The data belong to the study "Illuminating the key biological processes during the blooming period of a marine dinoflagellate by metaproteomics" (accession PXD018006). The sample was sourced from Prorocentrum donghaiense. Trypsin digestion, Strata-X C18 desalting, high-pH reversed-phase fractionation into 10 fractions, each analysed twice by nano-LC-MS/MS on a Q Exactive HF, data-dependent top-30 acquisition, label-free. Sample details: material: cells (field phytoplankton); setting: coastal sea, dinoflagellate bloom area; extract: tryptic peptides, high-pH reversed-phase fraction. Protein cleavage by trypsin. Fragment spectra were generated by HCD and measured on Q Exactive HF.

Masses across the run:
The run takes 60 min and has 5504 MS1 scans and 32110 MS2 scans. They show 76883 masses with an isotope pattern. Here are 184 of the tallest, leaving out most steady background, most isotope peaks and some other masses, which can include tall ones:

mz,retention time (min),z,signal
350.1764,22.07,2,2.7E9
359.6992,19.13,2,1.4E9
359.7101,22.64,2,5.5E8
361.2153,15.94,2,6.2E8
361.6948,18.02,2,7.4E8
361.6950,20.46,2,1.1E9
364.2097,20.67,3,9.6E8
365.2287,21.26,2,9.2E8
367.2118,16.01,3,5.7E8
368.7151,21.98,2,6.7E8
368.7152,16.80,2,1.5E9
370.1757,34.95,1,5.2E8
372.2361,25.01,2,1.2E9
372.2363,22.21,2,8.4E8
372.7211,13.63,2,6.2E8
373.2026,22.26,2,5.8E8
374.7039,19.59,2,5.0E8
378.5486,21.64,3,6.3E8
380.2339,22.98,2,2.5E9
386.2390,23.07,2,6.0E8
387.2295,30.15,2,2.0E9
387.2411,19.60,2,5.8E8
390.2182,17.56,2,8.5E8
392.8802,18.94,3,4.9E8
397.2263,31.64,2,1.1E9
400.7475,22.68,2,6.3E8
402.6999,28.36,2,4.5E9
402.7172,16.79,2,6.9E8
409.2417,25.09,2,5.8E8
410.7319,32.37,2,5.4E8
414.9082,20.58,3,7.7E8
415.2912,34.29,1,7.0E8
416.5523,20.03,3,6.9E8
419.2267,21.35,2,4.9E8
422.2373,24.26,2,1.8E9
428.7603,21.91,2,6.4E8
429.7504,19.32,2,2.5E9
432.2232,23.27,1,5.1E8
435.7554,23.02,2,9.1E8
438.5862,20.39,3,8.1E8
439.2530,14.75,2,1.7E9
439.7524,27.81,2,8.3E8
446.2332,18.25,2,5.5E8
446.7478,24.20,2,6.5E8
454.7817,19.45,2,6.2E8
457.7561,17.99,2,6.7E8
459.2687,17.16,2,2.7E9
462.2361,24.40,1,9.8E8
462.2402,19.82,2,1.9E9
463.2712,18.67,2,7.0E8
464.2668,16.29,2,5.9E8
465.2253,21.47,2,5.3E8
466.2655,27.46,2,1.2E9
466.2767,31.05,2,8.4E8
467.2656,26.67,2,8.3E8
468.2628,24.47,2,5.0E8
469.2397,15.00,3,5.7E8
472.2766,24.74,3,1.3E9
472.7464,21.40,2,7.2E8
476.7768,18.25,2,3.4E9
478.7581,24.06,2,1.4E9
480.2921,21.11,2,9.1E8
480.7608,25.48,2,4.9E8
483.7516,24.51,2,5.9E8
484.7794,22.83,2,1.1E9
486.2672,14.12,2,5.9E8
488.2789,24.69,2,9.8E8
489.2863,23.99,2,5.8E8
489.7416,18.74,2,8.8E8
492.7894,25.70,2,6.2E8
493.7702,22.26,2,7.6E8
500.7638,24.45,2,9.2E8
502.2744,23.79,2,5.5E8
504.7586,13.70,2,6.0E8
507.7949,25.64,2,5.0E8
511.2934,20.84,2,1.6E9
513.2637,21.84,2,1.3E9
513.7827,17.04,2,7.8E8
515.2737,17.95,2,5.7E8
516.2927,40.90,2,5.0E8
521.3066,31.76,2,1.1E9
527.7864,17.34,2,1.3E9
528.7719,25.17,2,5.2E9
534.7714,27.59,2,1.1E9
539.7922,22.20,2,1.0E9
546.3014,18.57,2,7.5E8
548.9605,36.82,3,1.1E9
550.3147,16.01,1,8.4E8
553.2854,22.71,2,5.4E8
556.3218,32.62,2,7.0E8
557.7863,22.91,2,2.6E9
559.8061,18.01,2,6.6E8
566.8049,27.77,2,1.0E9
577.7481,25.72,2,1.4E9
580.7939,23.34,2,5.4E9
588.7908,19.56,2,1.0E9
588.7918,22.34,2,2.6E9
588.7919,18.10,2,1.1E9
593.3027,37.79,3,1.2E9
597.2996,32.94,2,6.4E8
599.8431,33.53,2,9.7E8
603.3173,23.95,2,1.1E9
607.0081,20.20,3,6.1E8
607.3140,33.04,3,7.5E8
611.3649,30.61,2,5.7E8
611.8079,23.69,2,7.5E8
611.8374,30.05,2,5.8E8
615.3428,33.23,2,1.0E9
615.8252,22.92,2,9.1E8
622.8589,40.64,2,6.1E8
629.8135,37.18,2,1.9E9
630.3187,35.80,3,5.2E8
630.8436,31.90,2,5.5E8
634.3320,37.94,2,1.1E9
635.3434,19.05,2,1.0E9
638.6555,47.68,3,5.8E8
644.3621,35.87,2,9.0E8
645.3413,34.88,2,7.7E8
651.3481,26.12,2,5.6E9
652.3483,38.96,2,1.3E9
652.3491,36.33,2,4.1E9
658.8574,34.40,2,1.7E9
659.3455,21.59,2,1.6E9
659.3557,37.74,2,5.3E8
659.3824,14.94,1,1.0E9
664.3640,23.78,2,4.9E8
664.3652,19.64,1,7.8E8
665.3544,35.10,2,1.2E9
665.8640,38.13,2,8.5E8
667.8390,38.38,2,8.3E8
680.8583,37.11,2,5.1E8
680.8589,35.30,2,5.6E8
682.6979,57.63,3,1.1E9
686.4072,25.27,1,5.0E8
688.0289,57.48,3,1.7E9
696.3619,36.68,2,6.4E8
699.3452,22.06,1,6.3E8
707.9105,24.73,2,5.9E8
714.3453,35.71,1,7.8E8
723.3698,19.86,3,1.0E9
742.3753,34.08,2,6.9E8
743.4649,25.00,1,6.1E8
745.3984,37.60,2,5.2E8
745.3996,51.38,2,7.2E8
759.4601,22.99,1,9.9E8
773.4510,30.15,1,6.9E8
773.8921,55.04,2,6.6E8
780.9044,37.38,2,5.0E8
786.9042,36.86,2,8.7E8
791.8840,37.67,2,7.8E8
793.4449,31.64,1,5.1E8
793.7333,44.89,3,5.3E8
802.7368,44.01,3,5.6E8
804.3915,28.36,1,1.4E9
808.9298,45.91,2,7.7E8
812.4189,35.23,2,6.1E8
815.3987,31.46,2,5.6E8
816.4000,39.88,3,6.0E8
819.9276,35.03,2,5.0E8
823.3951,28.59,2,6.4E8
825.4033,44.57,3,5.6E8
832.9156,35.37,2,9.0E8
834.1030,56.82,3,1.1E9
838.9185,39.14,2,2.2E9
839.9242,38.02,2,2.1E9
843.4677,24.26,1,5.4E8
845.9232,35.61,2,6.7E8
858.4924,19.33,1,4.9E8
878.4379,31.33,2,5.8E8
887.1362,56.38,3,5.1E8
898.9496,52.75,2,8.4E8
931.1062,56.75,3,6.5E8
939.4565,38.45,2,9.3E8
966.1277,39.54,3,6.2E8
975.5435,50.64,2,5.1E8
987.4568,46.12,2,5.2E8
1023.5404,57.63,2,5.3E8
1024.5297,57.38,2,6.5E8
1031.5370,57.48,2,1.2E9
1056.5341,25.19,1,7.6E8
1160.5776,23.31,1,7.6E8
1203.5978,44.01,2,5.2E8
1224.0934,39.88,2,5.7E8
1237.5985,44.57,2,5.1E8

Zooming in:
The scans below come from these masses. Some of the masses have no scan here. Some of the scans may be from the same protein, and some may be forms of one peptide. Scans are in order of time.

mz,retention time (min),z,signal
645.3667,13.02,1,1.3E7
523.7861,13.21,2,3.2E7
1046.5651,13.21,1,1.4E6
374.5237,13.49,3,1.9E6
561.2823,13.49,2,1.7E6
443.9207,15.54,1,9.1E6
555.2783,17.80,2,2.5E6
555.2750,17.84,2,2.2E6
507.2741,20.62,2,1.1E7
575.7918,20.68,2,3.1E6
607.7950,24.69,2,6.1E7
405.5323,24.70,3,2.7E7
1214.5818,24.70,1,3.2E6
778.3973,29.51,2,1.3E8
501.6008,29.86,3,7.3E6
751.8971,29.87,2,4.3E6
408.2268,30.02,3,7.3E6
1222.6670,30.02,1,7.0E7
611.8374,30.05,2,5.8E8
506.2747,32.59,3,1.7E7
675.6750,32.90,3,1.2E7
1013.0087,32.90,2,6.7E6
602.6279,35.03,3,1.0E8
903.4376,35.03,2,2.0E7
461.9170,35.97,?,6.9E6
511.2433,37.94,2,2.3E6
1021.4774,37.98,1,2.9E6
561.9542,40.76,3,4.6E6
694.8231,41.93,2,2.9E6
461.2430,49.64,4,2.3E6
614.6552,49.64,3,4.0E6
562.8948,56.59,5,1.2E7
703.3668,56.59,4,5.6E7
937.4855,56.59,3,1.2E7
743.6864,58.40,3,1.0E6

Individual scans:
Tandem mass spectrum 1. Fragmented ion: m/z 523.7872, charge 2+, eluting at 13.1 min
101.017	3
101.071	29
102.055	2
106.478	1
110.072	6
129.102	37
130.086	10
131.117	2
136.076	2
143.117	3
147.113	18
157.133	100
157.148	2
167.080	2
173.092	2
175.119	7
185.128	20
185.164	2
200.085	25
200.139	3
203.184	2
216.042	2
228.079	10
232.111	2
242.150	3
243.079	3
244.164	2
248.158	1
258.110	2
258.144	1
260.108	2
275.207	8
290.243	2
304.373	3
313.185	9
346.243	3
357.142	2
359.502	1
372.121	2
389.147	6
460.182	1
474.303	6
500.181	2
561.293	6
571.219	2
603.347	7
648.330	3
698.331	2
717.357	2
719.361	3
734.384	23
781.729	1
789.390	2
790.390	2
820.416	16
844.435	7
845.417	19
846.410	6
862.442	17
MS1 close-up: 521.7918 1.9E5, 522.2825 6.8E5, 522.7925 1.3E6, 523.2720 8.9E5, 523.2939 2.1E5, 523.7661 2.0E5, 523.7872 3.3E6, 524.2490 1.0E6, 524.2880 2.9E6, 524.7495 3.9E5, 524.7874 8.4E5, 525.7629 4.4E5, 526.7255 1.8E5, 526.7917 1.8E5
Match: AIQMEQAKK, 0.99
Protein: 60S ribosomal protein L7a (PCOR1329_LOCUS79652, A0ABN9XV50, Prorocentrum cordatum)
Peak annotations:
m/z 101.071: imm. Q
m/z 102.055: imm. E
m/z 129.102: y(1)-H2O
m/z 130.086: y(1)-NH3
m/z 147.113: y(1)
m/z 157.133: a(2)
m/z 185.128: b(2)
m/z 200.139: internal-AK
m/z 242.150: internal-IQ
m/z 258.110: internal-EQ
m/z 275.207: y(2)
m/z 313.185: b(3)
m/z 346.243: y(3)
m/z 389.147: internal-QME
m/z 460.182: internal-MEQA
m/z 474.303: y(4)
m/z 603.347: y(5)
m/z 717.357: y(6)-NH3
m/z 734.384: y(6)
m/z 844.435: y(7)-H2O
m/z 845.417: y(7)-NH3
m/z 862.442: y(7)

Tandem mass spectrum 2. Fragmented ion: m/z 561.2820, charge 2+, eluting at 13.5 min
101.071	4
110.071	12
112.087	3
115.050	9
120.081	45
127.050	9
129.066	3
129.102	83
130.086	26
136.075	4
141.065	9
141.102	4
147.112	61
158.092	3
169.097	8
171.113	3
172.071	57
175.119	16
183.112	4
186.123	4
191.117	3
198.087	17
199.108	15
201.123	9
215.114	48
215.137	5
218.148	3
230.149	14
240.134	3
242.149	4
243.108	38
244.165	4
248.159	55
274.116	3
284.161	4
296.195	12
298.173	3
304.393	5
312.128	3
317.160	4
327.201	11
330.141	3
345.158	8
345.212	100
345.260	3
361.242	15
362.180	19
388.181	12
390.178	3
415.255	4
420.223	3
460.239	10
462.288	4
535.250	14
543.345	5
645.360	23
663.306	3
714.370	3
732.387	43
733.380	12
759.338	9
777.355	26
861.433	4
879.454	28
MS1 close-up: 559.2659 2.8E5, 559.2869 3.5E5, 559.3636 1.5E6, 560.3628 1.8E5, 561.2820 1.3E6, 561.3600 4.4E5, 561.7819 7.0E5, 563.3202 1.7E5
Match: GGGAFSGKDPTK, 0.99
Protein: methionine adenosyltransferase (PCOR1329_LOCUS9943, A0ABN9QCR5, Prorocentrum cordatum)
Peak annotations:
m/z 101.071: internal-GA-CO
m/z 115.050: b(2)
m/z 120.081: imm. F
m/z 129.066: internal-GA
m/z 129.102: y(1)-H2O
m/z 130.086: y(1)-NH3
m/z 147.112: y(1)
m/z 171.113: internal-PT-CO
m/z 172.071: b(3)
m/z 186.123: internal-GK
m/z 199.108: internal-PT
m/z 215.114: a(4)
m/z 230.149: y(2)-H2O
m/z 243.108: b(4)
m/z 248.159: y(2)
m/z 327.201: y(3)-H2O
m/z 345.212: y(3)
m/z 362.180: a(5)
m/z 388.181: internal-SGKD
m/z 390.178: b(5)
m/z 420.223: internal-FSGK
m/z 460.239: y(4)
m/z 645.360: y(6)
m/z 714.370: y(7)-H2O
m/z 732.387: y(7)
m/z 759.338: b(9)-H2O
m/z 777.355: b(9)
m/z 879.454: y(8)

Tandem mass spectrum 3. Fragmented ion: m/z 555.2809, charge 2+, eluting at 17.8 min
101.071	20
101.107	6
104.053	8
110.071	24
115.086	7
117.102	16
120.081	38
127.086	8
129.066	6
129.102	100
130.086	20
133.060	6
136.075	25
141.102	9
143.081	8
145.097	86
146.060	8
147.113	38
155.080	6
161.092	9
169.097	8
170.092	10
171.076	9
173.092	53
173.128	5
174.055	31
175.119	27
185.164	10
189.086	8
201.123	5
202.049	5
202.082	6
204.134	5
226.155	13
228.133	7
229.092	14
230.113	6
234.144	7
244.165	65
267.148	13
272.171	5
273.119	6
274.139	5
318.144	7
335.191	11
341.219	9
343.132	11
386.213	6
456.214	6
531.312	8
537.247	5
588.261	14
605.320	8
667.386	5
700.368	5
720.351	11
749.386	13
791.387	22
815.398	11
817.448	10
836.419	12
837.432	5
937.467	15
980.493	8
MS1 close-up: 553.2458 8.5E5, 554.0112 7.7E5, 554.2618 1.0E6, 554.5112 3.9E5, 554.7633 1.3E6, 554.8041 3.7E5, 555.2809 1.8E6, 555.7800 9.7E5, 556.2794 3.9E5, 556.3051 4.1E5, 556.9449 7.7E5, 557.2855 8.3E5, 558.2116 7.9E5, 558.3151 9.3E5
Match: TATSSMTSVPK, 0.99
Protein: RPN1 N-terminal domain-containing protein (PCOR1329_LOCUS2386, A0ABN9PMC5, Prorocentrum cordatum)
Peak annotations:
m/z 101.107: imm. K
m/z 104.053: imm. M
m/z 129.102: y(1)-H2O
m/z 130.086: y(1)-NH3
m/z 145.097: a(2)
m/z 147.113: y(1)
m/z 155.080: b(2)-H2O
m/z 173.092: b(2)
m/z 226.155: y(2)-H2O
m/z 244.165: y(2)
m/z 274.139: b(3)
m/z 531.312: y(5)
m/z 749.386: y(7)
m/z 836.419: y(8)
m/z 937.467: y(9)

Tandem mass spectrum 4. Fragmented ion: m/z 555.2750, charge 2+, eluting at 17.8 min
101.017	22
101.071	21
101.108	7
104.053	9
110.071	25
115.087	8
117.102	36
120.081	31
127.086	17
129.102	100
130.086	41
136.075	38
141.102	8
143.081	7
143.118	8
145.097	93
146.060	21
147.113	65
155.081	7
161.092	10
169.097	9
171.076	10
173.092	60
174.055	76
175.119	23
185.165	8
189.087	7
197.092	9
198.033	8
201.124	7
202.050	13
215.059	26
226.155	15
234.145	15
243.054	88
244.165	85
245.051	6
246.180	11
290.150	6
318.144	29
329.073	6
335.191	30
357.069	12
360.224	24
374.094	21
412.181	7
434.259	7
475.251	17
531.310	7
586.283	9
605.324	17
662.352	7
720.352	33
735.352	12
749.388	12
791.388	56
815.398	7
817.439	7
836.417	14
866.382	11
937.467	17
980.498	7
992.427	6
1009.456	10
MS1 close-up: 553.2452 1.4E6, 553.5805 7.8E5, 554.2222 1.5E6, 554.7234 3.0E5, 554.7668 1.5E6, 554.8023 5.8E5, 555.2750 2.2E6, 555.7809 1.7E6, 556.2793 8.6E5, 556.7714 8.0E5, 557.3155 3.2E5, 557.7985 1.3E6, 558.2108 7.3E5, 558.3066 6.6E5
Same precursor as scan 3 and at about the same time. The peaks in common include scan 3's b(2), y(1), y(2), y(5), y(7), y(8) and y(9).
Match: TATSSMTSVPK, 0.99
Protein: RPN1 N-terminal domain-containing protein (PCOR1329_LOCUS2386, A0ABN9PMC5, Prorocentrum cordatum)
Peak annotations:
m/z 101.108: imm. K
m/z 104.053: imm. M
m/z 129.102: y(1)-H2O
m/z 130.086: y(1)-NH3
m/z 145.097: a(2)
m/z 147.113: y(1)
m/z 155.081: b(2)-H2O
m/z 173.092: b(2)
m/z 226.155: y(2)-H2O
m/z 244.165: y(2)
m/z 531.310: y(5)
m/z 662.352: y(6)
m/z 749.388: y(7)
m/z 836.417: y(8)
m/z 937.467: y(9)

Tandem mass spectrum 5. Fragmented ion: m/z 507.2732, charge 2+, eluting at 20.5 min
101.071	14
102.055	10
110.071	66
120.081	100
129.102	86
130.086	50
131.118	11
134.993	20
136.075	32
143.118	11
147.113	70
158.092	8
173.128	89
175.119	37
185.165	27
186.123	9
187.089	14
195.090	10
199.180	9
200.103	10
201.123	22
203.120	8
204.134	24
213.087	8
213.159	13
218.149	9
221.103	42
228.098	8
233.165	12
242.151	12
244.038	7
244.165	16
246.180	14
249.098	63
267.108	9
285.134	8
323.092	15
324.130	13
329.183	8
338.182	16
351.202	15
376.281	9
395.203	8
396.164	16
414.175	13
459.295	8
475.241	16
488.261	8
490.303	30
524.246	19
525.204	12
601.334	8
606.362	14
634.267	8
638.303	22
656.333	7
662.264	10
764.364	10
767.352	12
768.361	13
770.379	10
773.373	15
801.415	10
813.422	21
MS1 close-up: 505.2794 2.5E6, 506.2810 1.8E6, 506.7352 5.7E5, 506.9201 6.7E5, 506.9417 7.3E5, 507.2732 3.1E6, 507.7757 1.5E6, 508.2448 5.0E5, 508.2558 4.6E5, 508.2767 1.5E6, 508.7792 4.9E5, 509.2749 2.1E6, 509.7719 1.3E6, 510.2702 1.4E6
Match: SLGHEPFVK, 0.98
Protein: GOST seven transmembrane domain-containing protein (PCOR1329_LOCUS58445, A0ABN9VLV5, Prorocentrum cordatum)
Peak annotations:
m/z 102.055: imm. E
m/z 110.071: imm. H
m/z 120.081: imm. F
m/z 129.102: y(1)-H2O
m/z 130.086: y(1)-NH3
m/z 147.113: y(1)
m/z 173.128: a(2)
m/z 201.123: b(2)
m/z 246.180: y(2)
m/z 324.130: internal-GHE
m/z 395.203: b(4)
m/z 490.303: y(4)
m/z 524.246: b(5)
m/z 601.334: y(5)-H2O
m/z 768.361: b(7)
m/z 813.422: y(7)

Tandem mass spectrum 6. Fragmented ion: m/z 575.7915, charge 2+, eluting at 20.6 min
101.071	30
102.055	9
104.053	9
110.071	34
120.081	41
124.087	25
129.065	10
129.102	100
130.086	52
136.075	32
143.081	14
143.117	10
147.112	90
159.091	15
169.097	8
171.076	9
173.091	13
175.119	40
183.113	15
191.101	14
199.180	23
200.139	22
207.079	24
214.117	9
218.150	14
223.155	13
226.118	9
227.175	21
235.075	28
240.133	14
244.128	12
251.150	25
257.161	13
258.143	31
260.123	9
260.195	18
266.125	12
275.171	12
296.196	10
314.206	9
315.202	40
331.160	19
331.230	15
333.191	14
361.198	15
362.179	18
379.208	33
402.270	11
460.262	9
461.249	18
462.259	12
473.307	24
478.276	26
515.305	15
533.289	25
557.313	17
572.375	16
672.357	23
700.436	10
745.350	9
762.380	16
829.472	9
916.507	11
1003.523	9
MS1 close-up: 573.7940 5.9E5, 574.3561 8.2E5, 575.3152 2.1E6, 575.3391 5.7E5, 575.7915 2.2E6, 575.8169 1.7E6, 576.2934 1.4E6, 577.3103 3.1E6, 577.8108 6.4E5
Match: no reliable match

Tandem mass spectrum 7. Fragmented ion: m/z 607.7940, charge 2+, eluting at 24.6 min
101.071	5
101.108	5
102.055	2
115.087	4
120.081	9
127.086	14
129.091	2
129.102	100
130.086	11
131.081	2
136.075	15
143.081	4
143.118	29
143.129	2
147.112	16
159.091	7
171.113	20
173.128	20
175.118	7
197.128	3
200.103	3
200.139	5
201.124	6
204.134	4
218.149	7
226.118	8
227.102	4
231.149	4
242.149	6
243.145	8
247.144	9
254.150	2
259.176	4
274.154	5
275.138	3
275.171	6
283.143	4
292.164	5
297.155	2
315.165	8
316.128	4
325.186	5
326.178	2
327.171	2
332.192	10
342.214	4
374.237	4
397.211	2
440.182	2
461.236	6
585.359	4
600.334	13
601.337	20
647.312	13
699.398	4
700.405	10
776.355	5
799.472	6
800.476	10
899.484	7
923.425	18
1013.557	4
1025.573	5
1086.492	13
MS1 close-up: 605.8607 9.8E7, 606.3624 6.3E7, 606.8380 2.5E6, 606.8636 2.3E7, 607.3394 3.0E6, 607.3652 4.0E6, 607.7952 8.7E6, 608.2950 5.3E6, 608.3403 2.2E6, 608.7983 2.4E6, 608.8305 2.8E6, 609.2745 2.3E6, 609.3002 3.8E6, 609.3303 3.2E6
Match: KYFEWENAK, 0.99
Protein: a variant or close relative of methionine adenosyltransferase (PCOR1329_LOCUS9943, A0ABN9QCR5, Prorocentrum cordatum)
Peak annotations:
m/z 101.108: a(1)
m/z 102.055: imm. E
m/z 120.081: imm. F
m/z 129.102: y(1)-H2O
m/z 130.086: y(1)-NH3
m/z 136.075: imm. Y
m/z 147.112: y(1)
m/z 159.091: imm. W
m/z 200.139: y(2)-H2O
m/z 201.124: y(2)-NH3
m/z 218.149: y(2)
m/z 274.154: b(2)-H2O
m/z 275.138: b(2)-NH3
m/z 292.164: b(2)
m/z 315.165: y(3)-NH3
m/z 332.192: y(3)
m/z 440.182: internal-YFE
m/z 461.236: y(4)
m/z 647.312: y(5)
m/z 776.355: y(6)
m/z 923.425: y(7)
m/z 1086.492: y(8)

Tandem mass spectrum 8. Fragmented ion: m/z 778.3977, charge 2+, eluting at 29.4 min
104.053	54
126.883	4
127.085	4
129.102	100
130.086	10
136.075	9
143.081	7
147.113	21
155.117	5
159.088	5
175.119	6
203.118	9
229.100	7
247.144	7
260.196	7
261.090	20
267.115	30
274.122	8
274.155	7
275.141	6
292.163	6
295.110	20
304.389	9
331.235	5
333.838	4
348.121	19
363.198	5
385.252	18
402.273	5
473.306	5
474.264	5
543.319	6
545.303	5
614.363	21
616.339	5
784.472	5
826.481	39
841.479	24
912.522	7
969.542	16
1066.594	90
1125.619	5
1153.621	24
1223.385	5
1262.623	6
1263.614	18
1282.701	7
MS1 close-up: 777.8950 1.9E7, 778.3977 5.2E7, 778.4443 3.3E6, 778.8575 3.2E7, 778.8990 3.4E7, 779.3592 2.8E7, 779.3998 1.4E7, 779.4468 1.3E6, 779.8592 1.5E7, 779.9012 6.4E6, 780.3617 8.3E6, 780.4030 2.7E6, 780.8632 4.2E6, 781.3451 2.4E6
Match: KYASMDSAQ[Deamidated]VAAALK at M+1, 0.85; else none of these, 0.15
Protein: methionine adenosyltransferase (PCOR1329_LOCUS9943, A0ABN9QCR5, Prorocentrum cordatum)
Peak annotations:
m/z 104.053: imm. M
m/z 129.102: y(1)-H2O
m/z 130.086: y(1)-NH3
m/z 136.075: imm. Y
m/z 147.113: y(1)
m/z 260.196: y(2)
m/z 274.155: b(2)-H2O
m/z 275.141: b(2)-NH3
m/z 292.163: b(2)
m/z 331.235: y(3)
m/z 363.198: b(3)
m/z 385.252: y(4)-NH3
m/z 402.273: y(4)
m/z 473.306: y(5)
m/z 841.479: y(9)-H2O
m/z 1263.614: y(13)

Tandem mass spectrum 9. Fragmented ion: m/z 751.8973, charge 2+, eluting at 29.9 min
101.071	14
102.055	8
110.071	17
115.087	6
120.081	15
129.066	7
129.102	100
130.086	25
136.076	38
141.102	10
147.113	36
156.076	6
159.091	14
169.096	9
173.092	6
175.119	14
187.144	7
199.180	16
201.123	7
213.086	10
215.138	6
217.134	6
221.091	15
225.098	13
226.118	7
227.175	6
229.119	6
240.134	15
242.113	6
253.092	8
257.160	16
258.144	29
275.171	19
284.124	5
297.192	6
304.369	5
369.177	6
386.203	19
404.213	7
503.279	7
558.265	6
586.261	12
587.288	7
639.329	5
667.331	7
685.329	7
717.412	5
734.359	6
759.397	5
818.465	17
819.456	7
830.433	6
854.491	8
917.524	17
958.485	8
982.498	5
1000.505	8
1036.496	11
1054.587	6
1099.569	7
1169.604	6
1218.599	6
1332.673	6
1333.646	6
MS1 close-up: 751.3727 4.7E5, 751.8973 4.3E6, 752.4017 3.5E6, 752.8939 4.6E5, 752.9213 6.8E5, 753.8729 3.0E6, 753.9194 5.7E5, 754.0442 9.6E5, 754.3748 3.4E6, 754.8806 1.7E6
Match: YGLN[Deamidated]HVTTLVEQK, 0.99
Protein: a variant or close relative of 60S ribosomal protein L7a (PCOR1329_LOCUS79652, A0ABN9XV50, Prorocentrum cordatum)
Peak annotations:
m/z 101.071: imm. Q
m/z 102.055: imm. E
m/z 110.071: imm. H
m/z 129.102: y(1)-H2O
m/z 130.086: y(1)-NH3
m/z 136.076: imm. Y
m/z 147.113: y(1)
m/z 187.144: internal-TL-CO
m/z 201.123: internal-VT
m/z 215.138: internal-TL
m/z 221.091: b(2)
m/z 225.098: internal-N[Deamidated]H-CO
m/z 229.119: internal-LN[Deamidated]
m/z 253.092: internal-N[Deamidated]H
m/z 257.160: y(2)-H2O
m/z 258.144: y(2)-NH3
m/z 275.171: y(2)
m/z 386.203: y(3)-H2O
m/z 404.213: y(3)
m/z 503.279: y(4)
m/z 558.265: a(5)
m/z 586.261: b(5)
m/z 685.329: b(6)
m/z 717.412: y(6)
m/z 818.465: y(7)
m/z 917.524: y(8)
m/z 982.498: b(9)-H2O
m/z 1000.505: b(9)
m/z 1054.587: y(9)
m/z 1099.569: b(10)
m/z 1169.604: y(10)

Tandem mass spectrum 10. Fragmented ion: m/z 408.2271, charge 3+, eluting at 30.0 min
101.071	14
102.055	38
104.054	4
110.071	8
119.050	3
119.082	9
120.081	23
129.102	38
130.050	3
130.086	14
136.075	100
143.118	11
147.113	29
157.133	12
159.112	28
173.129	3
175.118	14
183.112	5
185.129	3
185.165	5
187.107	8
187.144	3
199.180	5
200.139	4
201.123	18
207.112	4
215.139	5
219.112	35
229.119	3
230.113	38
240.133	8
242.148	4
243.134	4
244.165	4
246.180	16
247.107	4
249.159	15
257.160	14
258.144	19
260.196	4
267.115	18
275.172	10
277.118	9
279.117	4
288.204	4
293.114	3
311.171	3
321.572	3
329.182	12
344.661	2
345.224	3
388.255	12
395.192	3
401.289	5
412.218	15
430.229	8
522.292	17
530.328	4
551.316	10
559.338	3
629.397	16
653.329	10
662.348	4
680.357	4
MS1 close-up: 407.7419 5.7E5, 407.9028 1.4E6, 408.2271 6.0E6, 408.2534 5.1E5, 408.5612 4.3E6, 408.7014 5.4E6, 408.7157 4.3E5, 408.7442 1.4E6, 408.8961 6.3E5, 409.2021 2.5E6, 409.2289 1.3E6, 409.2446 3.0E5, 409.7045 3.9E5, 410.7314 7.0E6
Match: TQVTIEYLQK, 0.99
Protein: methionine adenosyltransferase (PCOR1329_LOCUS9943, A0ABN9QCR5, Prorocentrum cordatum)
Peak annotations:
m/z 101.071: imm. Q
m/z 102.055: imm. E
m/z 129.102: y(1)-H2O
m/z 130.086: y(1)-NH3
m/z 136.075: imm. Y
m/z 147.113: y(1)
m/z 230.113: b(2)
m/z 257.160: y(2)-H2O
m/z 258.144: y(2)-NH3
m/z 275.172: y(2)
m/z 311.171: b(3)-H2O
m/z 329.182: b(3)
m/z 388.255: y(3)
m/z 412.218: b(4)-H2O
m/z 430.229: b(4)
m/z 551.316: y(4)
m/z 662.348: y(5)-H2O
m/z 680.357: y(5)

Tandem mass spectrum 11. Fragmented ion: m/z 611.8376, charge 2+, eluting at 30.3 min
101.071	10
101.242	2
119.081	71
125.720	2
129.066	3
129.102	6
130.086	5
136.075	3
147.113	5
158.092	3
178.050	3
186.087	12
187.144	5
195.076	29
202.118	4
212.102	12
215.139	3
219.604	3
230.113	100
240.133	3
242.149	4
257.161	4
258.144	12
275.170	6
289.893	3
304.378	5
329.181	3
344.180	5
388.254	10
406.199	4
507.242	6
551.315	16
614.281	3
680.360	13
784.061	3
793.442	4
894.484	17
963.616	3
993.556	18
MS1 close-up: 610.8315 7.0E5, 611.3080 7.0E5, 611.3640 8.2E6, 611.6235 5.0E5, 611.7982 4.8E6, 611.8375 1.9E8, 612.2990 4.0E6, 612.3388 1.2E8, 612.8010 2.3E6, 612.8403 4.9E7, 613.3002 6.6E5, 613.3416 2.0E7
Same neutral mass as scan 10, at another charge and at about the same time. Recurring here: that scan's b(2), b(3), y(1), y(2), y(3), y(4) and y(5).
Match: TQVTIEYLQK, 0.99
Protein: methionine adenosyltransferase (PCOR1329_LOCUS9943, A0ABN9QCR5, Prorocentrum cordatum)
Peak annotations:
m/z 101.071: imm. Q
m/z 129.102: y(1)-H2O
m/z 130.086: y(1)-NH3
m/z 136.075: imm. Y
m/z 147.113: y(1)
m/z 187.144: internal-TI-CO
m/z 202.118: a(2)
m/z 212.102: b(2)-H2O
m/z 215.139: internal-TI
m/z 230.113: b(2)
m/z 242.149: internal-LQ
m/z 257.161: y(2)-H2O
m/z 258.144: y(2)-NH3
m/z 275.170: y(2)
m/z 329.181: b(3)
m/z 344.180: internal-TIE
m/z 388.254: y(3)
m/z 406.199: internal-IEY
m/z 507.242: internal-TIEY
m/z 551.315: y(4)
m/z 680.360: y(5)
m/z 793.442: y(6)
m/z 894.484: y(7)
m/z 993.556: y(8)

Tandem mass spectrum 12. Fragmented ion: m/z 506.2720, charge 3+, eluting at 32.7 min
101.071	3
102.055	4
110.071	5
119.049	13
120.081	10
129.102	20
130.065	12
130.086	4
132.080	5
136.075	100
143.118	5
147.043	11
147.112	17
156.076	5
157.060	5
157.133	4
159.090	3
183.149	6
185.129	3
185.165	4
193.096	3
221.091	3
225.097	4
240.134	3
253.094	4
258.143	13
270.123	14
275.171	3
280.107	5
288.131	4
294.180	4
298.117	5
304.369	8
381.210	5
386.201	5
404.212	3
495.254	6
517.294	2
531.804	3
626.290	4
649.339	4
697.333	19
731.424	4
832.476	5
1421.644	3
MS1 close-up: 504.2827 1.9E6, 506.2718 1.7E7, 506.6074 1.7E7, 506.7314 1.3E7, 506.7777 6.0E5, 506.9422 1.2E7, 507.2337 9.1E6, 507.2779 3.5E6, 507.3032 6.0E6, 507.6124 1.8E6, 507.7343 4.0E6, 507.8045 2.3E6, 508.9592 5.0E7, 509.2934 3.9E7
Match: YGLN[Deamidated]HVTTLIEQK, 0.85; else none of these, 0.15
Protein: 60S ribosomal protein L7a (PCOR1329_LOCUS79652, A0ABN9XV50, Prorocentrum cordatum)
Peak annotations:
m/z 101.071: imm. Q
m/z 102.055: imm. E
m/z 110.071: imm. H
m/z 129.102: y(1)-H2O
m/z 130.086: y(1)-NH3
m/z 136.075: imm. Y
m/z 147.112: y(1)
m/z 193.096: a(2)
m/z 221.091: b(2)
m/z 225.097: internal-N[Deamidated]H-CO
m/z 253.094: internal-N[Deamidated]H
m/z 258.143: y(2)-NH3
m/z 275.171: y(2)
m/z 386.201: y(3)-H2O
m/z 404.212: y(3)
m/z 517.294: y(4)
m/z 731.424: y(6)
m/z 832.476: y(7)

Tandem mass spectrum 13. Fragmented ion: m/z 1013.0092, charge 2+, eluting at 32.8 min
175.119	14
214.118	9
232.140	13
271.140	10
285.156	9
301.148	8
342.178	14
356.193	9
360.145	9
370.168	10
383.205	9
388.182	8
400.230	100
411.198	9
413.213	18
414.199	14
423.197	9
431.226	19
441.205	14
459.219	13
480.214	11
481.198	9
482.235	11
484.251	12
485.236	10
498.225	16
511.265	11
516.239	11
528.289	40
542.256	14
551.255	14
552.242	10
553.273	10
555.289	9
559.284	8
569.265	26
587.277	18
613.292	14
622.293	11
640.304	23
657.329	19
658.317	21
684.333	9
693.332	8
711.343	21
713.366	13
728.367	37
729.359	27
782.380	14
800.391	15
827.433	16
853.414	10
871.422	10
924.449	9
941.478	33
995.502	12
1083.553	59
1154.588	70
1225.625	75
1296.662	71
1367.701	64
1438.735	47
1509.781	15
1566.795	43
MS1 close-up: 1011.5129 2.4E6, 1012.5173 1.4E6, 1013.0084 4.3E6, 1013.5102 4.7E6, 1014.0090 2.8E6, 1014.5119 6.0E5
Match: ASSGGVGAAAAAAAANVAEQPAGR, 0.99
Protein: PWI domain-containing protein (PCOR1329_LOCUS46702, A0ABN9UAF0, Prorocentrum cordatum)
Peak annotations:
m/z 175.119: y(1)
m/z 214.118: internal-NV
m/z 232.140: y(2)
m/z 271.140: internal-GGVG
m/z 285.156: internal-ANV
m/z 301.148: internal-SGGV
m/z 356.193: internal-AANV
m/z 383.205: y(4)-NH3
m/z 400.230: y(4)
m/z 414.199: internal-NVAE
m/z 431.226: a(6)
m/z 441.205: b(6)-H2O
m/z 459.219: b(6)
m/z 498.225: b(7)-H2O
m/z 511.265: y(5)-NH3
m/z 516.239: b(7)
m/z 528.289: y(5)
m/z 559.284: a(8)
m/z 569.265: b(8)-H2O
m/z 587.277: b(8)
m/z 640.304: b(9)-H2O
m/z 657.329: y(6)
m/z 658.317: b(9)
m/z 711.343: b(10)-H2O
m/z 728.367: y(7)
m/z 782.380: b(11)-H2O
m/z 800.391: b(11)
m/z 827.433: y(8)
m/z 853.414: b(12)-H2O
m/z 871.422: b(12)
m/z 924.449: b(13)-H2O
m/z 941.478: y(9)
m/z 1083.553: y(11)
m/z 1154.588: y(12)
m/z 1225.625: y(13)
m/z 1296.662: y(14)
m/z 1367.701: y(15)
m/z 1438.735: y(16)
m/z 1509.781: y(17)
m/z 1566.795: y(18)

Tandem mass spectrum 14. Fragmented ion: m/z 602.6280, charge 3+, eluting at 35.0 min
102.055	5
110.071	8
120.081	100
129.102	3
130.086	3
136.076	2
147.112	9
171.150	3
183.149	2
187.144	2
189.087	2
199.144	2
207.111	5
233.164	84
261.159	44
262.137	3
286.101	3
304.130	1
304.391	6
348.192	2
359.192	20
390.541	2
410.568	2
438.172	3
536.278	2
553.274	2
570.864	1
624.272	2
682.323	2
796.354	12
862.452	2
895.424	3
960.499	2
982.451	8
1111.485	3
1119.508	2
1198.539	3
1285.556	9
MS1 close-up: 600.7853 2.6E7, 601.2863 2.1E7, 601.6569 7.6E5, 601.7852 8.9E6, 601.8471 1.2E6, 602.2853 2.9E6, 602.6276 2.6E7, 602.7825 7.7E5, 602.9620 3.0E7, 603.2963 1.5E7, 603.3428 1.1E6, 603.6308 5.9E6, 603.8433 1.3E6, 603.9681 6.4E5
Match: IFLFSSESVNEGHPDK, 0.99
Protein: methionine adenosyltransferase (PCOR1329_LOCUS9943, A0ABN9QCR5, Prorocentrum cordatum)
Peak annotations:
m/z 102.055: imm. E
m/z 110.071: imm. H
m/z 120.081: imm. F
m/z 129.102: y(1)-H2O
m/z 130.086: y(1)-NH3
m/z 147.112: y(1)
m/z 233.164: a(2)
m/z 261.159: b(2)
m/z 262.137: y(2)
m/z 348.192: internal-LFS
m/z 359.192: y(3)
m/z 438.172: internal-NEGH
m/z 553.274: y(5)
m/z 682.323: y(6)
m/z 796.354: y(7)
m/z 895.424: y(8)
m/z 982.451: y(9)
m/z 1111.485: y(10)
m/z 1198.539: y(11)
m/z 1285.556: y(12)

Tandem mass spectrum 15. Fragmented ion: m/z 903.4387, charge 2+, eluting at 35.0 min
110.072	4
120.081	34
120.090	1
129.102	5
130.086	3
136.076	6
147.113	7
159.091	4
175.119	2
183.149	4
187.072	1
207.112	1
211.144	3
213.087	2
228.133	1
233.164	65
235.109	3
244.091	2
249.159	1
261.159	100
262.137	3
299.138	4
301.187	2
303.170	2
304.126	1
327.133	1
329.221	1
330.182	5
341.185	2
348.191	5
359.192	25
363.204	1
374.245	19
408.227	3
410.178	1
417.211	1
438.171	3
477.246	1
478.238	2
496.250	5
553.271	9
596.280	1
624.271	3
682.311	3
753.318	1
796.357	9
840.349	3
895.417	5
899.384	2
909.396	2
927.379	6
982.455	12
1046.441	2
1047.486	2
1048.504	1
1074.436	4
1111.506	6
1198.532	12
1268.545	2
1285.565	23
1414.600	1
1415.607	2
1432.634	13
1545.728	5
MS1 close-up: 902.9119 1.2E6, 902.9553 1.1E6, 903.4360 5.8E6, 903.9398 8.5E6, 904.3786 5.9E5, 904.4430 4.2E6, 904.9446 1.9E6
The same neutral mass as scan 14, in a different charge state and at about the same time. The peaks in common include that scan's y(5), y(6), y(7), y(8), y(9), y(10), y(11) and y(12).
Match: IFLFSSESVNEGHPDK, 0.99
Protein: methionine adenosyltransferase (PCOR1329_LOCUS9943, A0ABN9QCR5, Prorocentrum cordatum)
Peak annotations:
m/z 110.072: imm. H
m/z 120.081: imm. F
m/z 129.102: y(1)-H2O
m/z 130.086: y(1)-NH3
m/z 147.113: y(1)
m/z 187.072: internal-EG
m/z 207.112: internal-FS-CO
m/z 213.087: internal-PD
m/z 233.164: a(2)
m/z 235.109: internal-FS
m/z 244.091: internal-NE
m/z 261.159: b(2)
m/z 262.137: y(2)
m/z 330.182: internal-LFS-H2O
m/z 341.185: y(3)-H2O
m/z 348.191: internal-LFS
m/z 359.192: y(3)
m/z 374.245: b(3)
m/z 408.227: internal-FLF
m/z 438.171: internal-NEGH
m/z 478.238: y(4)-H2O
m/z 496.250: y(4)
m/z 553.271: y(5)
m/z 682.311: y(6)
m/z 796.357: y(7)
m/z 895.417: y(8)
m/z 982.455: y(9)
m/z 1111.506: y(10)
m/z 1198.532: y(11)
m/z 1268.545: y(12)-NH3
m/z 1285.565: y(12)
m/z 1415.607: y(13)-NH3
m/z 1432.634: y(13)
m/z 1545.728: y(14)

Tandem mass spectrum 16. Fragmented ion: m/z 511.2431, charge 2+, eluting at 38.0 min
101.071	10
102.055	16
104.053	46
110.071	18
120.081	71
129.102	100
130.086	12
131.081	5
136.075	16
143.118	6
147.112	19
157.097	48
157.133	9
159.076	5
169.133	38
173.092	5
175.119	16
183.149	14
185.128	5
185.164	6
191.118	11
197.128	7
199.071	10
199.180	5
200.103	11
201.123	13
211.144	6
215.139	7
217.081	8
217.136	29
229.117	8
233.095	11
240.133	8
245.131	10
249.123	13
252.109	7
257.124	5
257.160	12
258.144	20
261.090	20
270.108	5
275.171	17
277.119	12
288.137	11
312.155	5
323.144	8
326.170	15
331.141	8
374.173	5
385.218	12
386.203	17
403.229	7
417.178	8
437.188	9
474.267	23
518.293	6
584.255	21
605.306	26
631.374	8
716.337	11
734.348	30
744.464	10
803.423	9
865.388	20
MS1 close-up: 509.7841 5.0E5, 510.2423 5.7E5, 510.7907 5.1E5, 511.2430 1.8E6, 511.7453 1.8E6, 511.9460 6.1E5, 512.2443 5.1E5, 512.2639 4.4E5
Match: [Carbamyl]-LMEMAQQK, 0.90
Protein: 60S ribosomal protein L7a (PCOR1329_LOCUS79652, A0ABN9XV50, Prorocentrum cordatum)
Peak annotations:
m/z 101.071: imm. Q
m/z 102.055: imm. E
m/z 104.053: imm. M
m/z 129.102: a(1)
m/z 130.086: y(1)-NH3
m/z 147.112: y(1)
m/z 157.097: b(1)
m/z 200.103: internal-AQ
m/z 233.095: internal-ME-CO
m/z 257.124: internal-QQ
m/z 257.160: y(2)-H2O
m/z 258.144: y(2)-NH3
m/z 261.090: internal-ME
m/z 275.171: y(2)
m/z 288.137: b(2)
m/z 331.141: internal-MAQ
m/z 385.218: y(3)-H2O
m/z 386.203: y(3)-NH3
m/z 403.229: y(3)
m/z 417.178: b(3)
m/z 474.267: y(4)
m/z 605.306: y(5)
m/z 716.337: y(6)-H2O
m/z 734.348: y(6)
m/z 865.388: y(7)

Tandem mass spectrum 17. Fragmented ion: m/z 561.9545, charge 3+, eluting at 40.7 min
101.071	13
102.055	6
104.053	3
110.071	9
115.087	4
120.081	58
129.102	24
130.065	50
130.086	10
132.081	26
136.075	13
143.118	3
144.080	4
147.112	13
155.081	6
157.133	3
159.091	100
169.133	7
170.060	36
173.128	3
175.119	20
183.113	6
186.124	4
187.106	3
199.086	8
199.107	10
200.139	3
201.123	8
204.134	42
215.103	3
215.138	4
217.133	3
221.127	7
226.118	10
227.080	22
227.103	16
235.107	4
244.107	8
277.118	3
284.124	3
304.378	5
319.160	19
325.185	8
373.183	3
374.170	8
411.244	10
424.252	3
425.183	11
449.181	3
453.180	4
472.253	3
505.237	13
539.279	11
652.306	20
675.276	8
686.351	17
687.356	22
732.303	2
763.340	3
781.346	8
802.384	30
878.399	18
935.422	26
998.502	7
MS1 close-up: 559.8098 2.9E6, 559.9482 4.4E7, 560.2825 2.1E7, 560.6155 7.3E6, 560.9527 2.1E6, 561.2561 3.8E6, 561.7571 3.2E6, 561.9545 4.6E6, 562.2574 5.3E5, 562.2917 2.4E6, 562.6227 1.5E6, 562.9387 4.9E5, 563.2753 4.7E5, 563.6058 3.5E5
Match: FPQVVDPVDFEVHR, 0.99
Protein: Uncharacterized protein (PCOR1329_LOCUS55804, A0ABN9VBN0, Prorocentrum cordatum)
Peak annotations:
m/z 101.071: imm. Q
m/z 102.055: imm. E
m/z 110.071: imm. H
m/z 120.081: imm. F
m/z 175.119: y(1)
m/z 217.133: a(2)
m/z 325.185: internal-PQV
m/z 373.183: b(3)
m/z 411.244: y(3)
m/z 424.252: internal-PQVV
m/z 472.253: b(4)
m/z 539.279: internal-PQVVD
m/z 686.351: b(6)
m/z 687.356: y(5)
m/z 802.384: y(6)
m/z 998.502: y(8)

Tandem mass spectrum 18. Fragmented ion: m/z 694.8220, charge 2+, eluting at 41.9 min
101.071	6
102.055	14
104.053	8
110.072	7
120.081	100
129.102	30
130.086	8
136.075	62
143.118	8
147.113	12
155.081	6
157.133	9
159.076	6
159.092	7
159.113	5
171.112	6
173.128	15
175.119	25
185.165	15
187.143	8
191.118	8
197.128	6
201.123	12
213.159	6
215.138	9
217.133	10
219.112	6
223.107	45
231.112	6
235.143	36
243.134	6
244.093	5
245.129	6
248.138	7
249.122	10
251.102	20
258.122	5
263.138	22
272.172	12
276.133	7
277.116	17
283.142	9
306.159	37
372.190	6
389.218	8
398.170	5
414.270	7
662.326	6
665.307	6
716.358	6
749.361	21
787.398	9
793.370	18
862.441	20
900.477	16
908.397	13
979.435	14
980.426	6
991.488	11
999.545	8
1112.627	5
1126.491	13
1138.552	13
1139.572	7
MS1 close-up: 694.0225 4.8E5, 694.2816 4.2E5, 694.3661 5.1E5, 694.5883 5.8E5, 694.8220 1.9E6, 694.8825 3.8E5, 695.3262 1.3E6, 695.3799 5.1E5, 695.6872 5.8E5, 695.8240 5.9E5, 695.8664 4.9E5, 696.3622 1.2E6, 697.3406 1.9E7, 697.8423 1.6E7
Match: VYFADGAMLDMR, 0.99
Protein: Protein S-acyltransferase (PCOR1329_LOCUS32116, A0ABN9SSH9, Prorocentrum cordatum)
Peak annotations:
m/z 104.053: imm. M
m/z 120.081: imm. F
m/z 136.075: imm. Y
m/z 175.119: y(1)
m/z 191.118: internal-FA-CO
m/z 219.112: internal-FA
m/z 235.143: a(2)
m/z 244.093: internal-ADG
m/z 245.129: b(2)-H2O
m/z 263.138: b(2)
m/z 306.159: y(2)
m/z 665.307: y(5)
m/z 793.370: y(7)
m/z 908.397: y(8)
m/z 979.435: y(9)
m/z 1126.491: y(10)

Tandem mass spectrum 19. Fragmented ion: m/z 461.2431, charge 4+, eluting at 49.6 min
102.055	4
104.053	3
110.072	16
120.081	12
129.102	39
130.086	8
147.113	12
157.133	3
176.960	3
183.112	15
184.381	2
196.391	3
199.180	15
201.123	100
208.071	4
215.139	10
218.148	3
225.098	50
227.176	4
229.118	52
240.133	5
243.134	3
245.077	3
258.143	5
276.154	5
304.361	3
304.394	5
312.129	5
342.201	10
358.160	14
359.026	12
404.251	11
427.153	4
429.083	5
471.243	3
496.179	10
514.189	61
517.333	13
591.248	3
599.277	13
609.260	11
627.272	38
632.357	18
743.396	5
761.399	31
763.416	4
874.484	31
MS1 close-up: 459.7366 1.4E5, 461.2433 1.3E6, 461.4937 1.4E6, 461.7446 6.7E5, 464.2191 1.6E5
Match: SHSSDILDLLEDLKEK, 0.99
Protein: Uncharacterized protein (PCOR1329_LOCUS79196, A0ABN9XWJ8, Prorocentrum cordatum)
Peak annotations:
m/z 102.055: imm. E
m/z 110.072: imm. H
m/z 129.102: y(1)-H2O
m/z 130.086: y(1)-NH3
m/z 147.113: y(1)
m/z 199.180: internal-IL-CO
m/z 201.123: internal-DI-CO
m/z 215.139: internal-LE-CO
m/z 225.098: b(2)
m/z 227.176: internal-IL
m/z 229.118: internal-DI
m/z 243.134: internal-LE
m/z 245.077: internal-ED
m/z 258.143: y(2)-H2O
m/z 276.154: y(2)
m/z 312.129: b(3)
m/z 342.201: internal-DIL
m/z 358.160: internal-LED
m/z 404.251: y(3)
m/z 427.153: internal-HSSD
m/z 471.243: internal-DLLE
m/z 496.179: b(5)-H2O
m/z 514.189: b(5)
m/z 517.333: y(4)
m/z 599.277: a(6)
m/z 609.260: b(6)-H2O
m/z 627.272: b(6)
m/z 632.357: y(5)
m/z 743.396: y(6)-H2O
m/z 761.399: y(6)
m/z 874.484: y(7)

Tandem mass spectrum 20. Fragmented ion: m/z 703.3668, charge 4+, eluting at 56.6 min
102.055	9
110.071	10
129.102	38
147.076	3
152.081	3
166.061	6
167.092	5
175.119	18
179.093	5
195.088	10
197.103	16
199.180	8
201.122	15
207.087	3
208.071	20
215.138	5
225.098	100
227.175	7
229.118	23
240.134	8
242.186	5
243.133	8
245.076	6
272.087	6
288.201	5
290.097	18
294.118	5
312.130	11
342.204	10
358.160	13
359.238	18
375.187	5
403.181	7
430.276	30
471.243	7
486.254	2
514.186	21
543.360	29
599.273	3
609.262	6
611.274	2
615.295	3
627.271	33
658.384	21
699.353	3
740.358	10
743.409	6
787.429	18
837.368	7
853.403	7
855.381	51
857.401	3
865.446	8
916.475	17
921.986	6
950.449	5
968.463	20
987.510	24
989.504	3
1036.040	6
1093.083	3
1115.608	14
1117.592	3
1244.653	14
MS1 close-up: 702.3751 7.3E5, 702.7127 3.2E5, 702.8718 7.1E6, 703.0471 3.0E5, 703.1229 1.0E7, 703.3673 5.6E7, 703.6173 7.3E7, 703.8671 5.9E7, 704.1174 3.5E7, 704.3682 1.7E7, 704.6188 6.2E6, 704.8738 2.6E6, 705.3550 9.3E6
Against scan 19, the neutral mass is about 968.49 Da heavier. Shared peaks include scan 19's b(2), b(3), b(5) and b(6). Moved by the same mass: that scan's y(1) to 1115.608 (y(10) here), y(2) to 1244.653 (y(11) here).
Match: SHSSDILDLLEDLKEKAEEDLAALR, 0.99
Protein: Uncharacterized protein (PCOR1329_LOCUS79196, A0ABN9XWJ8, Prorocentrum cordatum)
Peak annotations:
m/z 102.055: imm. E
m/z 110.071: imm. H
m/z 175.119: y(1)
m/z 197.103: a(2)
m/z 199.180: internal-IL-CO
m/z 201.122: internal-DI-CO
m/z 207.087: b(2)-H2O
m/z 215.138: internal-LE-CO
m/z 225.098: b(2)
m/z 227.175: internal-IL
m/z 229.118: internal-DI
m/z 242.186: internal-LK
m/z 243.133: internal-LE
m/z 245.076: internal-ED
m/z 272.087: internal-SSD-H2O
m/z 288.201: y(2)
m/z 290.097: internal-SSD
m/z 294.118: b(3)-H2O
m/z 312.130: b(3)
m/z 342.204: internal-DIL
m/z 358.160: internal-LED
m/z 359.238: y(3)
m/z 403.181: internal-SSDI
m/z 430.276: y(4)
m/z 471.243: internal-DLLE
m/z 486.254: internal-EDLK
m/z 514.186: b(5)
m/z 543.360: y(5)
m/z 599.273: a(6)
m/z 609.262: b(6)-H2O
m/z 627.271: b(6)
m/z 658.384: y(6)
m/z 740.358: b(7)
m/z 743.409: y(13)(2+)
m/z 787.429: y(7)
m/z 837.368: b(8)-H2O
m/z 855.381: b(8)
m/z 865.446: y(15)(2+)
m/z 916.475: y(8)
m/z 921.986: y(16)(2+)
m/z 950.449: b(9)-H2O
m/z 968.463: b(9)
m/z 987.510: y(9)
m/z 1036.040: y(18)(2+)
m/z 1115.608: y(10)
m/z 1244.653: y(11)

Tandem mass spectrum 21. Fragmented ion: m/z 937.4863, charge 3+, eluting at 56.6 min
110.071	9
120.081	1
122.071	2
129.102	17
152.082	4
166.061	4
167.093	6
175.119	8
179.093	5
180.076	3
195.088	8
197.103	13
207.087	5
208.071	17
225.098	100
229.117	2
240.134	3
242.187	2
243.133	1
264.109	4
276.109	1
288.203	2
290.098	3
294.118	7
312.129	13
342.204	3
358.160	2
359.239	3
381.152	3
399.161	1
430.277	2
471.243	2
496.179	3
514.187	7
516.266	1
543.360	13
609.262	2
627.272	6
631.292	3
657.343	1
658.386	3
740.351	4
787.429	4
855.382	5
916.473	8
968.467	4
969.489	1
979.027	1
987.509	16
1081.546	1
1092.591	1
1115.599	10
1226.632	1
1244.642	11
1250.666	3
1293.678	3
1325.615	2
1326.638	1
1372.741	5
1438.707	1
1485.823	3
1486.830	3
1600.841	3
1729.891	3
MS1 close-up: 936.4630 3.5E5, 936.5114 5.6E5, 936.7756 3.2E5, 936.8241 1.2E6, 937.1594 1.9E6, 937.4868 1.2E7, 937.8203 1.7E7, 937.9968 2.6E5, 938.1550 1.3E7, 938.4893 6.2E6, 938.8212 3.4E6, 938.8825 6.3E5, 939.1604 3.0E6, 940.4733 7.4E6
The same neutral mass as scan 20, at another charge and at about the same time. Recurring here: scan 20's y(4), y(5), y(6), y(7), y(8), y(9), y(10) and y(11).
Match: SHSSDILDLLEDLKEKAEEDLAALR, 0.99
Protein: Uncharacterized protein (PCOR1329_LOCUS79196, A0ABN9XWJ8, Prorocentrum cordatum)
Peak annotations:
m/z 110.071: imm. H
m/z 175.119: y(1)
m/z 197.103: a(2)
m/z 207.087: b(2)-H2O
m/z 225.098: b(2)
m/z 229.117: internal-DI
m/z 242.187: internal-LK
m/z 243.133: internal-LE
m/z 288.203: y(2)
m/z 290.098: internal-SSD
m/z 294.118: b(3)-H2O
m/z 312.129: b(3)
m/z 342.204: internal-DIL
m/z 358.160: internal-LED
m/z 359.239: y(3)
m/z 381.152: b(4)-H2O
m/z 399.161: b(4)
m/z 430.277: y(4)
m/z 471.243: internal-DLLE
m/z 496.179: b(5)-H2O
m/z 514.187: b(5)
m/z 543.360: y(5)
m/z 609.262: b(6)-H2O
m/z 627.272: b(6)
m/z 658.386: y(6)
m/z 740.351: b(7)
m/z 787.429: y(7)
m/z 855.382: b(8)
m/z 916.473: y(8)
m/z 968.467: b(9)
m/z 969.489: y(9)-H2O
m/z 987.509: y(9)
m/z 1081.546: b(10)
m/z 1092.591: y(19)(2+)
m/z 1115.599: y(10)
m/z 1244.642: y(11)
m/z 1293.678: y(23)(2+)
m/z 1325.615: b(12)
m/z 1372.741: y(12)
m/z 1438.707: b(13)
m/z 1485.823: y(13)
m/z 1486.830: y(13) iso1
m/z 1600.841: y(14)
m/z 1729.891: y(15)

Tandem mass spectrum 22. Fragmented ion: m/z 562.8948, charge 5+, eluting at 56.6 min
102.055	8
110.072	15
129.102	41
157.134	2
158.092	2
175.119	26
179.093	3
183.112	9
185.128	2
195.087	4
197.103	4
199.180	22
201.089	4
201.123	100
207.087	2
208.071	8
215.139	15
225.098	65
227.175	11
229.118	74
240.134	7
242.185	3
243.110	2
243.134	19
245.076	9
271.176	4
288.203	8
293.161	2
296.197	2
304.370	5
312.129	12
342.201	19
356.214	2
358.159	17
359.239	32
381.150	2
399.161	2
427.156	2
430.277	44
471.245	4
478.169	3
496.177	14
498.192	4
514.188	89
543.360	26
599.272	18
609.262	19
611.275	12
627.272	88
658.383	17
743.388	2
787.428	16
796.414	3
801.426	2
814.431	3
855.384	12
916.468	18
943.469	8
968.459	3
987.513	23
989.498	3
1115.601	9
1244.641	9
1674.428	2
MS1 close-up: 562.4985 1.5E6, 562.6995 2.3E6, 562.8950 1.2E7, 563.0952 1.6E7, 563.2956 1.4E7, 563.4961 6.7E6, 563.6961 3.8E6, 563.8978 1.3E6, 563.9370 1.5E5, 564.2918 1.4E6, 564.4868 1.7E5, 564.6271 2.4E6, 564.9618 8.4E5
The same neutral mass as scan 20, in a different charge state and at about the same time. The peaks in common include that scan's y(4), y(5), y(6), y(7), y(8), y(9), y(10) and y(11).
Match: SHSSDILDLLEDLKEKAEEDLAALR, 0.99
Protein: Uncharacterized protein (PCOR1329_LOCUS79196, A0ABN9XWJ8, Prorocentrum cordatum)
Peak annotations:
m/z 102.055: imm. E
m/z 110.072: imm. H
m/z 157.134: internal-LA-CO
m/z 158.092: y(1)-NH3
m/z 175.119: y(1)
m/z 185.128: internal-LA
m/z 197.103: a(2)
m/z 199.180: internal-IL-CO
m/z 201.123: internal-DI-CO
m/z 207.087: b(2)-H2O
m/z 215.139: internal-LE-CO
m/z 225.098: b(2)
m/z 227.175: internal-IL
m/z 229.118: internal-DI
m/z 242.185: internal-LK
m/z 243.134: internal-LE
m/z 245.076: internal-ED
m/z 271.176: y(2)-NH3
m/z 288.203: y(2)
m/z 312.129: b(3)
m/z 342.201: internal-DIL
m/z 356.214: internal-LLE
m/z 358.159: internal-LED
m/z 359.239: y(3)
m/z 381.150: b(4)-H2O
m/z 399.161: b(4)
m/z 427.156: internal-HSSD
m/z 430.277: y(4)
m/z 471.245: internal-DLLE
m/z 496.177: b(5)-H2O
m/z 514.188: b(5)
m/z 543.360: y(5)
m/z 609.262: b(6)-H2O
m/z 627.272: b(6)
m/z 658.383: y(6)
m/z 787.428: y(7)
m/z 855.384: b(8)
m/z 916.468: y(8)
m/z 968.459: b(9)
m/z 987.513: y(9)
m/z 1115.601: y(10)
m/z 1244.641: y(11)

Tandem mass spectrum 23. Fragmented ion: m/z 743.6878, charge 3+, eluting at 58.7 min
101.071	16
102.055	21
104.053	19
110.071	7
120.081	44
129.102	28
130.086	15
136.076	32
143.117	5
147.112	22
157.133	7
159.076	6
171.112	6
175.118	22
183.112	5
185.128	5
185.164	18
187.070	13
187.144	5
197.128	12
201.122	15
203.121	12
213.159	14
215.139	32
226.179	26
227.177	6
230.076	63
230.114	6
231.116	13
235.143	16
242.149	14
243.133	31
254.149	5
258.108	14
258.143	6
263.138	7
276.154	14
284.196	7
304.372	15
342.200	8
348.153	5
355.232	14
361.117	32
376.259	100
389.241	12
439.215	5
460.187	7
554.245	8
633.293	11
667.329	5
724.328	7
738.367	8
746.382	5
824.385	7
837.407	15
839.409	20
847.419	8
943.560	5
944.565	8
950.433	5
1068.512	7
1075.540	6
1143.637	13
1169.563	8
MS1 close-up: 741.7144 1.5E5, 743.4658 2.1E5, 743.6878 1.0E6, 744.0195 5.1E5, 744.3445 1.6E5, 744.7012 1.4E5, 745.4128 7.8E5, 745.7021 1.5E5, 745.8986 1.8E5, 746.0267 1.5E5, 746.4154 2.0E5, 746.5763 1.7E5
Match: DNMVMVAGEITTQTAIDYEK, 0.99
Protein: methionine adenosyltransferase (PCOR1329_LOCUS9943, A0ABN9QCR5, Prorocentrum cordatum)
Peak annotations:
m/z 101.071: imm. Q
m/z 102.055: imm. E
m/z 104.053: imm. M
m/z 129.102: y(1)-H2O
m/z 130.086: y(1)-NH3
m/z 136.076: imm. Y
m/z 147.112: y(1)
m/z 230.076: b(2)
m/z 258.108: internal-AGE
m/z 258.143: y(2)-H2O
m/z 276.154: y(2)
m/z 361.117: b(3)
m/z 439.215: y(3)
m/z 460.187: b(4)
m/z 554.245: y(4)
m/z 667.329: y(5)
m/z 738.367: y(6)
m/z 839.409: y(7)
m/z 950.433: y(8)-NH3
m/z 1068.512: y(9)
m/z 1169.563: y(10)

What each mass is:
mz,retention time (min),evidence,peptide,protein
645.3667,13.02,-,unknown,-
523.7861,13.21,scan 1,AIQMEQAKK,60S ribosomal protein L7a (A0ABN9XV50)
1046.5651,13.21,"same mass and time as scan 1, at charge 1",AIQMEQAKK,60S ribosomal protein L7a (A0ABN9XV50)
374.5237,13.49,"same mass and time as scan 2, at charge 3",GGGAFSGKDPTK,methionine adenosyltransferase (A0ABN9QCR5)
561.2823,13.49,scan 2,GGGAFSGKDPTK,methionine adenosyltransferase (A0ABN9QCR5)
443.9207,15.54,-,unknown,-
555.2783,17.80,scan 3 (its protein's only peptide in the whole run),TATSSMTSVPK,RPN1 N-terminal domain-containing protein (A0ABN9PMC5) (rests on one peptide)
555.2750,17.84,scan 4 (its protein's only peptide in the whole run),TATSSMTSVPK,RPN1 N-terminal domain-containing protein (A0ABN9PMC5) (rests on one peptide)
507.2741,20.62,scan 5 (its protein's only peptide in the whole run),SLGHEPFVK,GOST seven transmembrane domain-containing protein (A0ABN9VLV5) (rests on one peptide)
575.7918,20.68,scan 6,unknown,-
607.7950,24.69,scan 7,KYFEWENAK,a variant or close relative of methionine adenosyltransferase (A0ABN9QCR5)
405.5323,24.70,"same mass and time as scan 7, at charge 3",KYFEWENAK,a variant or close relative of methionine adenosyltransferase (A0ABN9QCR5)
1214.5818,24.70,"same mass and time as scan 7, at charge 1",KYFEWENAK,a variant or close relative of methionine adenosyltransferase (A0ABN9QCR5)
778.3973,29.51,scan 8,KYASMDSAQ[Deamidated]VAAALK at M+1,methionine adenosyltransferase (A0ABN9QCR5)
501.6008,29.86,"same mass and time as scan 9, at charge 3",YGLN[Deamidated]HVTTLVEQK,a variant or close relative of 60S ribosomal protein L7a (A0ABN9XV50)
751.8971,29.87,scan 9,YGLN[Deamidated]HVTTLVEQK,a variant or close relative of 60S ribosomal protein L7a (A0ABN9XV50)
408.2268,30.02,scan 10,TQVTIEYLQK,methionine adenosyltransferase (A0ABN9QCR5)
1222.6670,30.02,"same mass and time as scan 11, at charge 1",TQVTIEYLQK,methionine adenosyltransferase (A0ABN9QCR5)
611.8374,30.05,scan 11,TQVTIEYLQK,methionine adenosyltransferase (A0ABN9QCR5)
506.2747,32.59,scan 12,YGLN[Deamidated]HVTTLIEQK,60S ribosomal protein L7a (A0ABN9XV50)
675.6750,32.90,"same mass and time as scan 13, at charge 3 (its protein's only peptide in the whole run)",ASSGGVGAAAAAAAANVAEQPAGR,PWI domain-containing protein (A0ABN9UAF0) (rests on one peptide)
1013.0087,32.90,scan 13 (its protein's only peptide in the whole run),ASSGGVGAAAAAAAANVAEQPAGR,PWI domain-containing protein (A0ABN9UAF0) (rests on one peptide)
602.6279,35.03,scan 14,IFLFSSESVNEGHPDK,methionine adenosyltransferase (A0ABN9QCR5)
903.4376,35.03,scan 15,IFLFSSESVNEGHPDK,methionine adenosyltransferase (A0ABN9QCR5)
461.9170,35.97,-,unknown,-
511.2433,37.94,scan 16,[Carbamyl]-LMEMAQQK,60S ribosomal protein L7a (A0ABN9XV50)
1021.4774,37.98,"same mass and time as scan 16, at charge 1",[Carbamyl]-LMEMAQQK,60S ribosomal protein L7a (A0ABN9XV50)
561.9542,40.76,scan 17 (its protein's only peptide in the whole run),FPQVVDPVDFEVHR,Uncharacterized protein (A0ABN9VBN0) (rests on one peptide)
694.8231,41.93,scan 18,VYFADGAMLDMR,Protein S-acyltransferase (A0ABN9SSH9)
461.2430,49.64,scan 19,SHSSDILDLLEDLKEK,Uncharacterized protein (A0ABN9XWJ8)
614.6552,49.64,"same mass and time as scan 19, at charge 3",SHSSDILDLLEDLKEK,Uncharacterized protein (A0ABN9XWJ8)
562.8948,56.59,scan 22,SHSSDILDLLEDLKEKAEEDLAALR,Uncharacterized protein (A0ABN9XWJ8)
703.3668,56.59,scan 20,SHSSDILDLLEDLKEKAEEDLAALR,Uncharacterized protein (A0ABN9XWJ8)
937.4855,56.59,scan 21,SHSSDILDLLEDLKEKAEEDLAALR,Uncharacterized protein (A0ABN9XWJ8)
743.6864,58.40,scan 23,DNMVMVAGEITTQTAIDYEK,methionine adenosyltransferase (A0ABN9QCR5)

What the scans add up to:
- Scans 1, 9, 12 and 16: 4 peptides of 60S ribosomal protein L7a (PCOR1329_LOCUS79652, A0ABN9XV50, Prorocentrum cordatum) or of its close relatives.
- Scans 2, 7, 8, 10, 11, 14, 15 and 23: 6 peptides of methionine adenosyltransferase (PCOR1329_LOCUS9943, A0ABN9QCR5, Prorocentrum cordatum) or of its close relatives.
- Scans 19, 20, 21 and 22: 2 peptides of Uncharacterized protein (PCOR1329_LOCUS79196, A0ABN9XWJ8, Prorocentrum cordatum). These scans cover residues 78-102 of its 275 residues.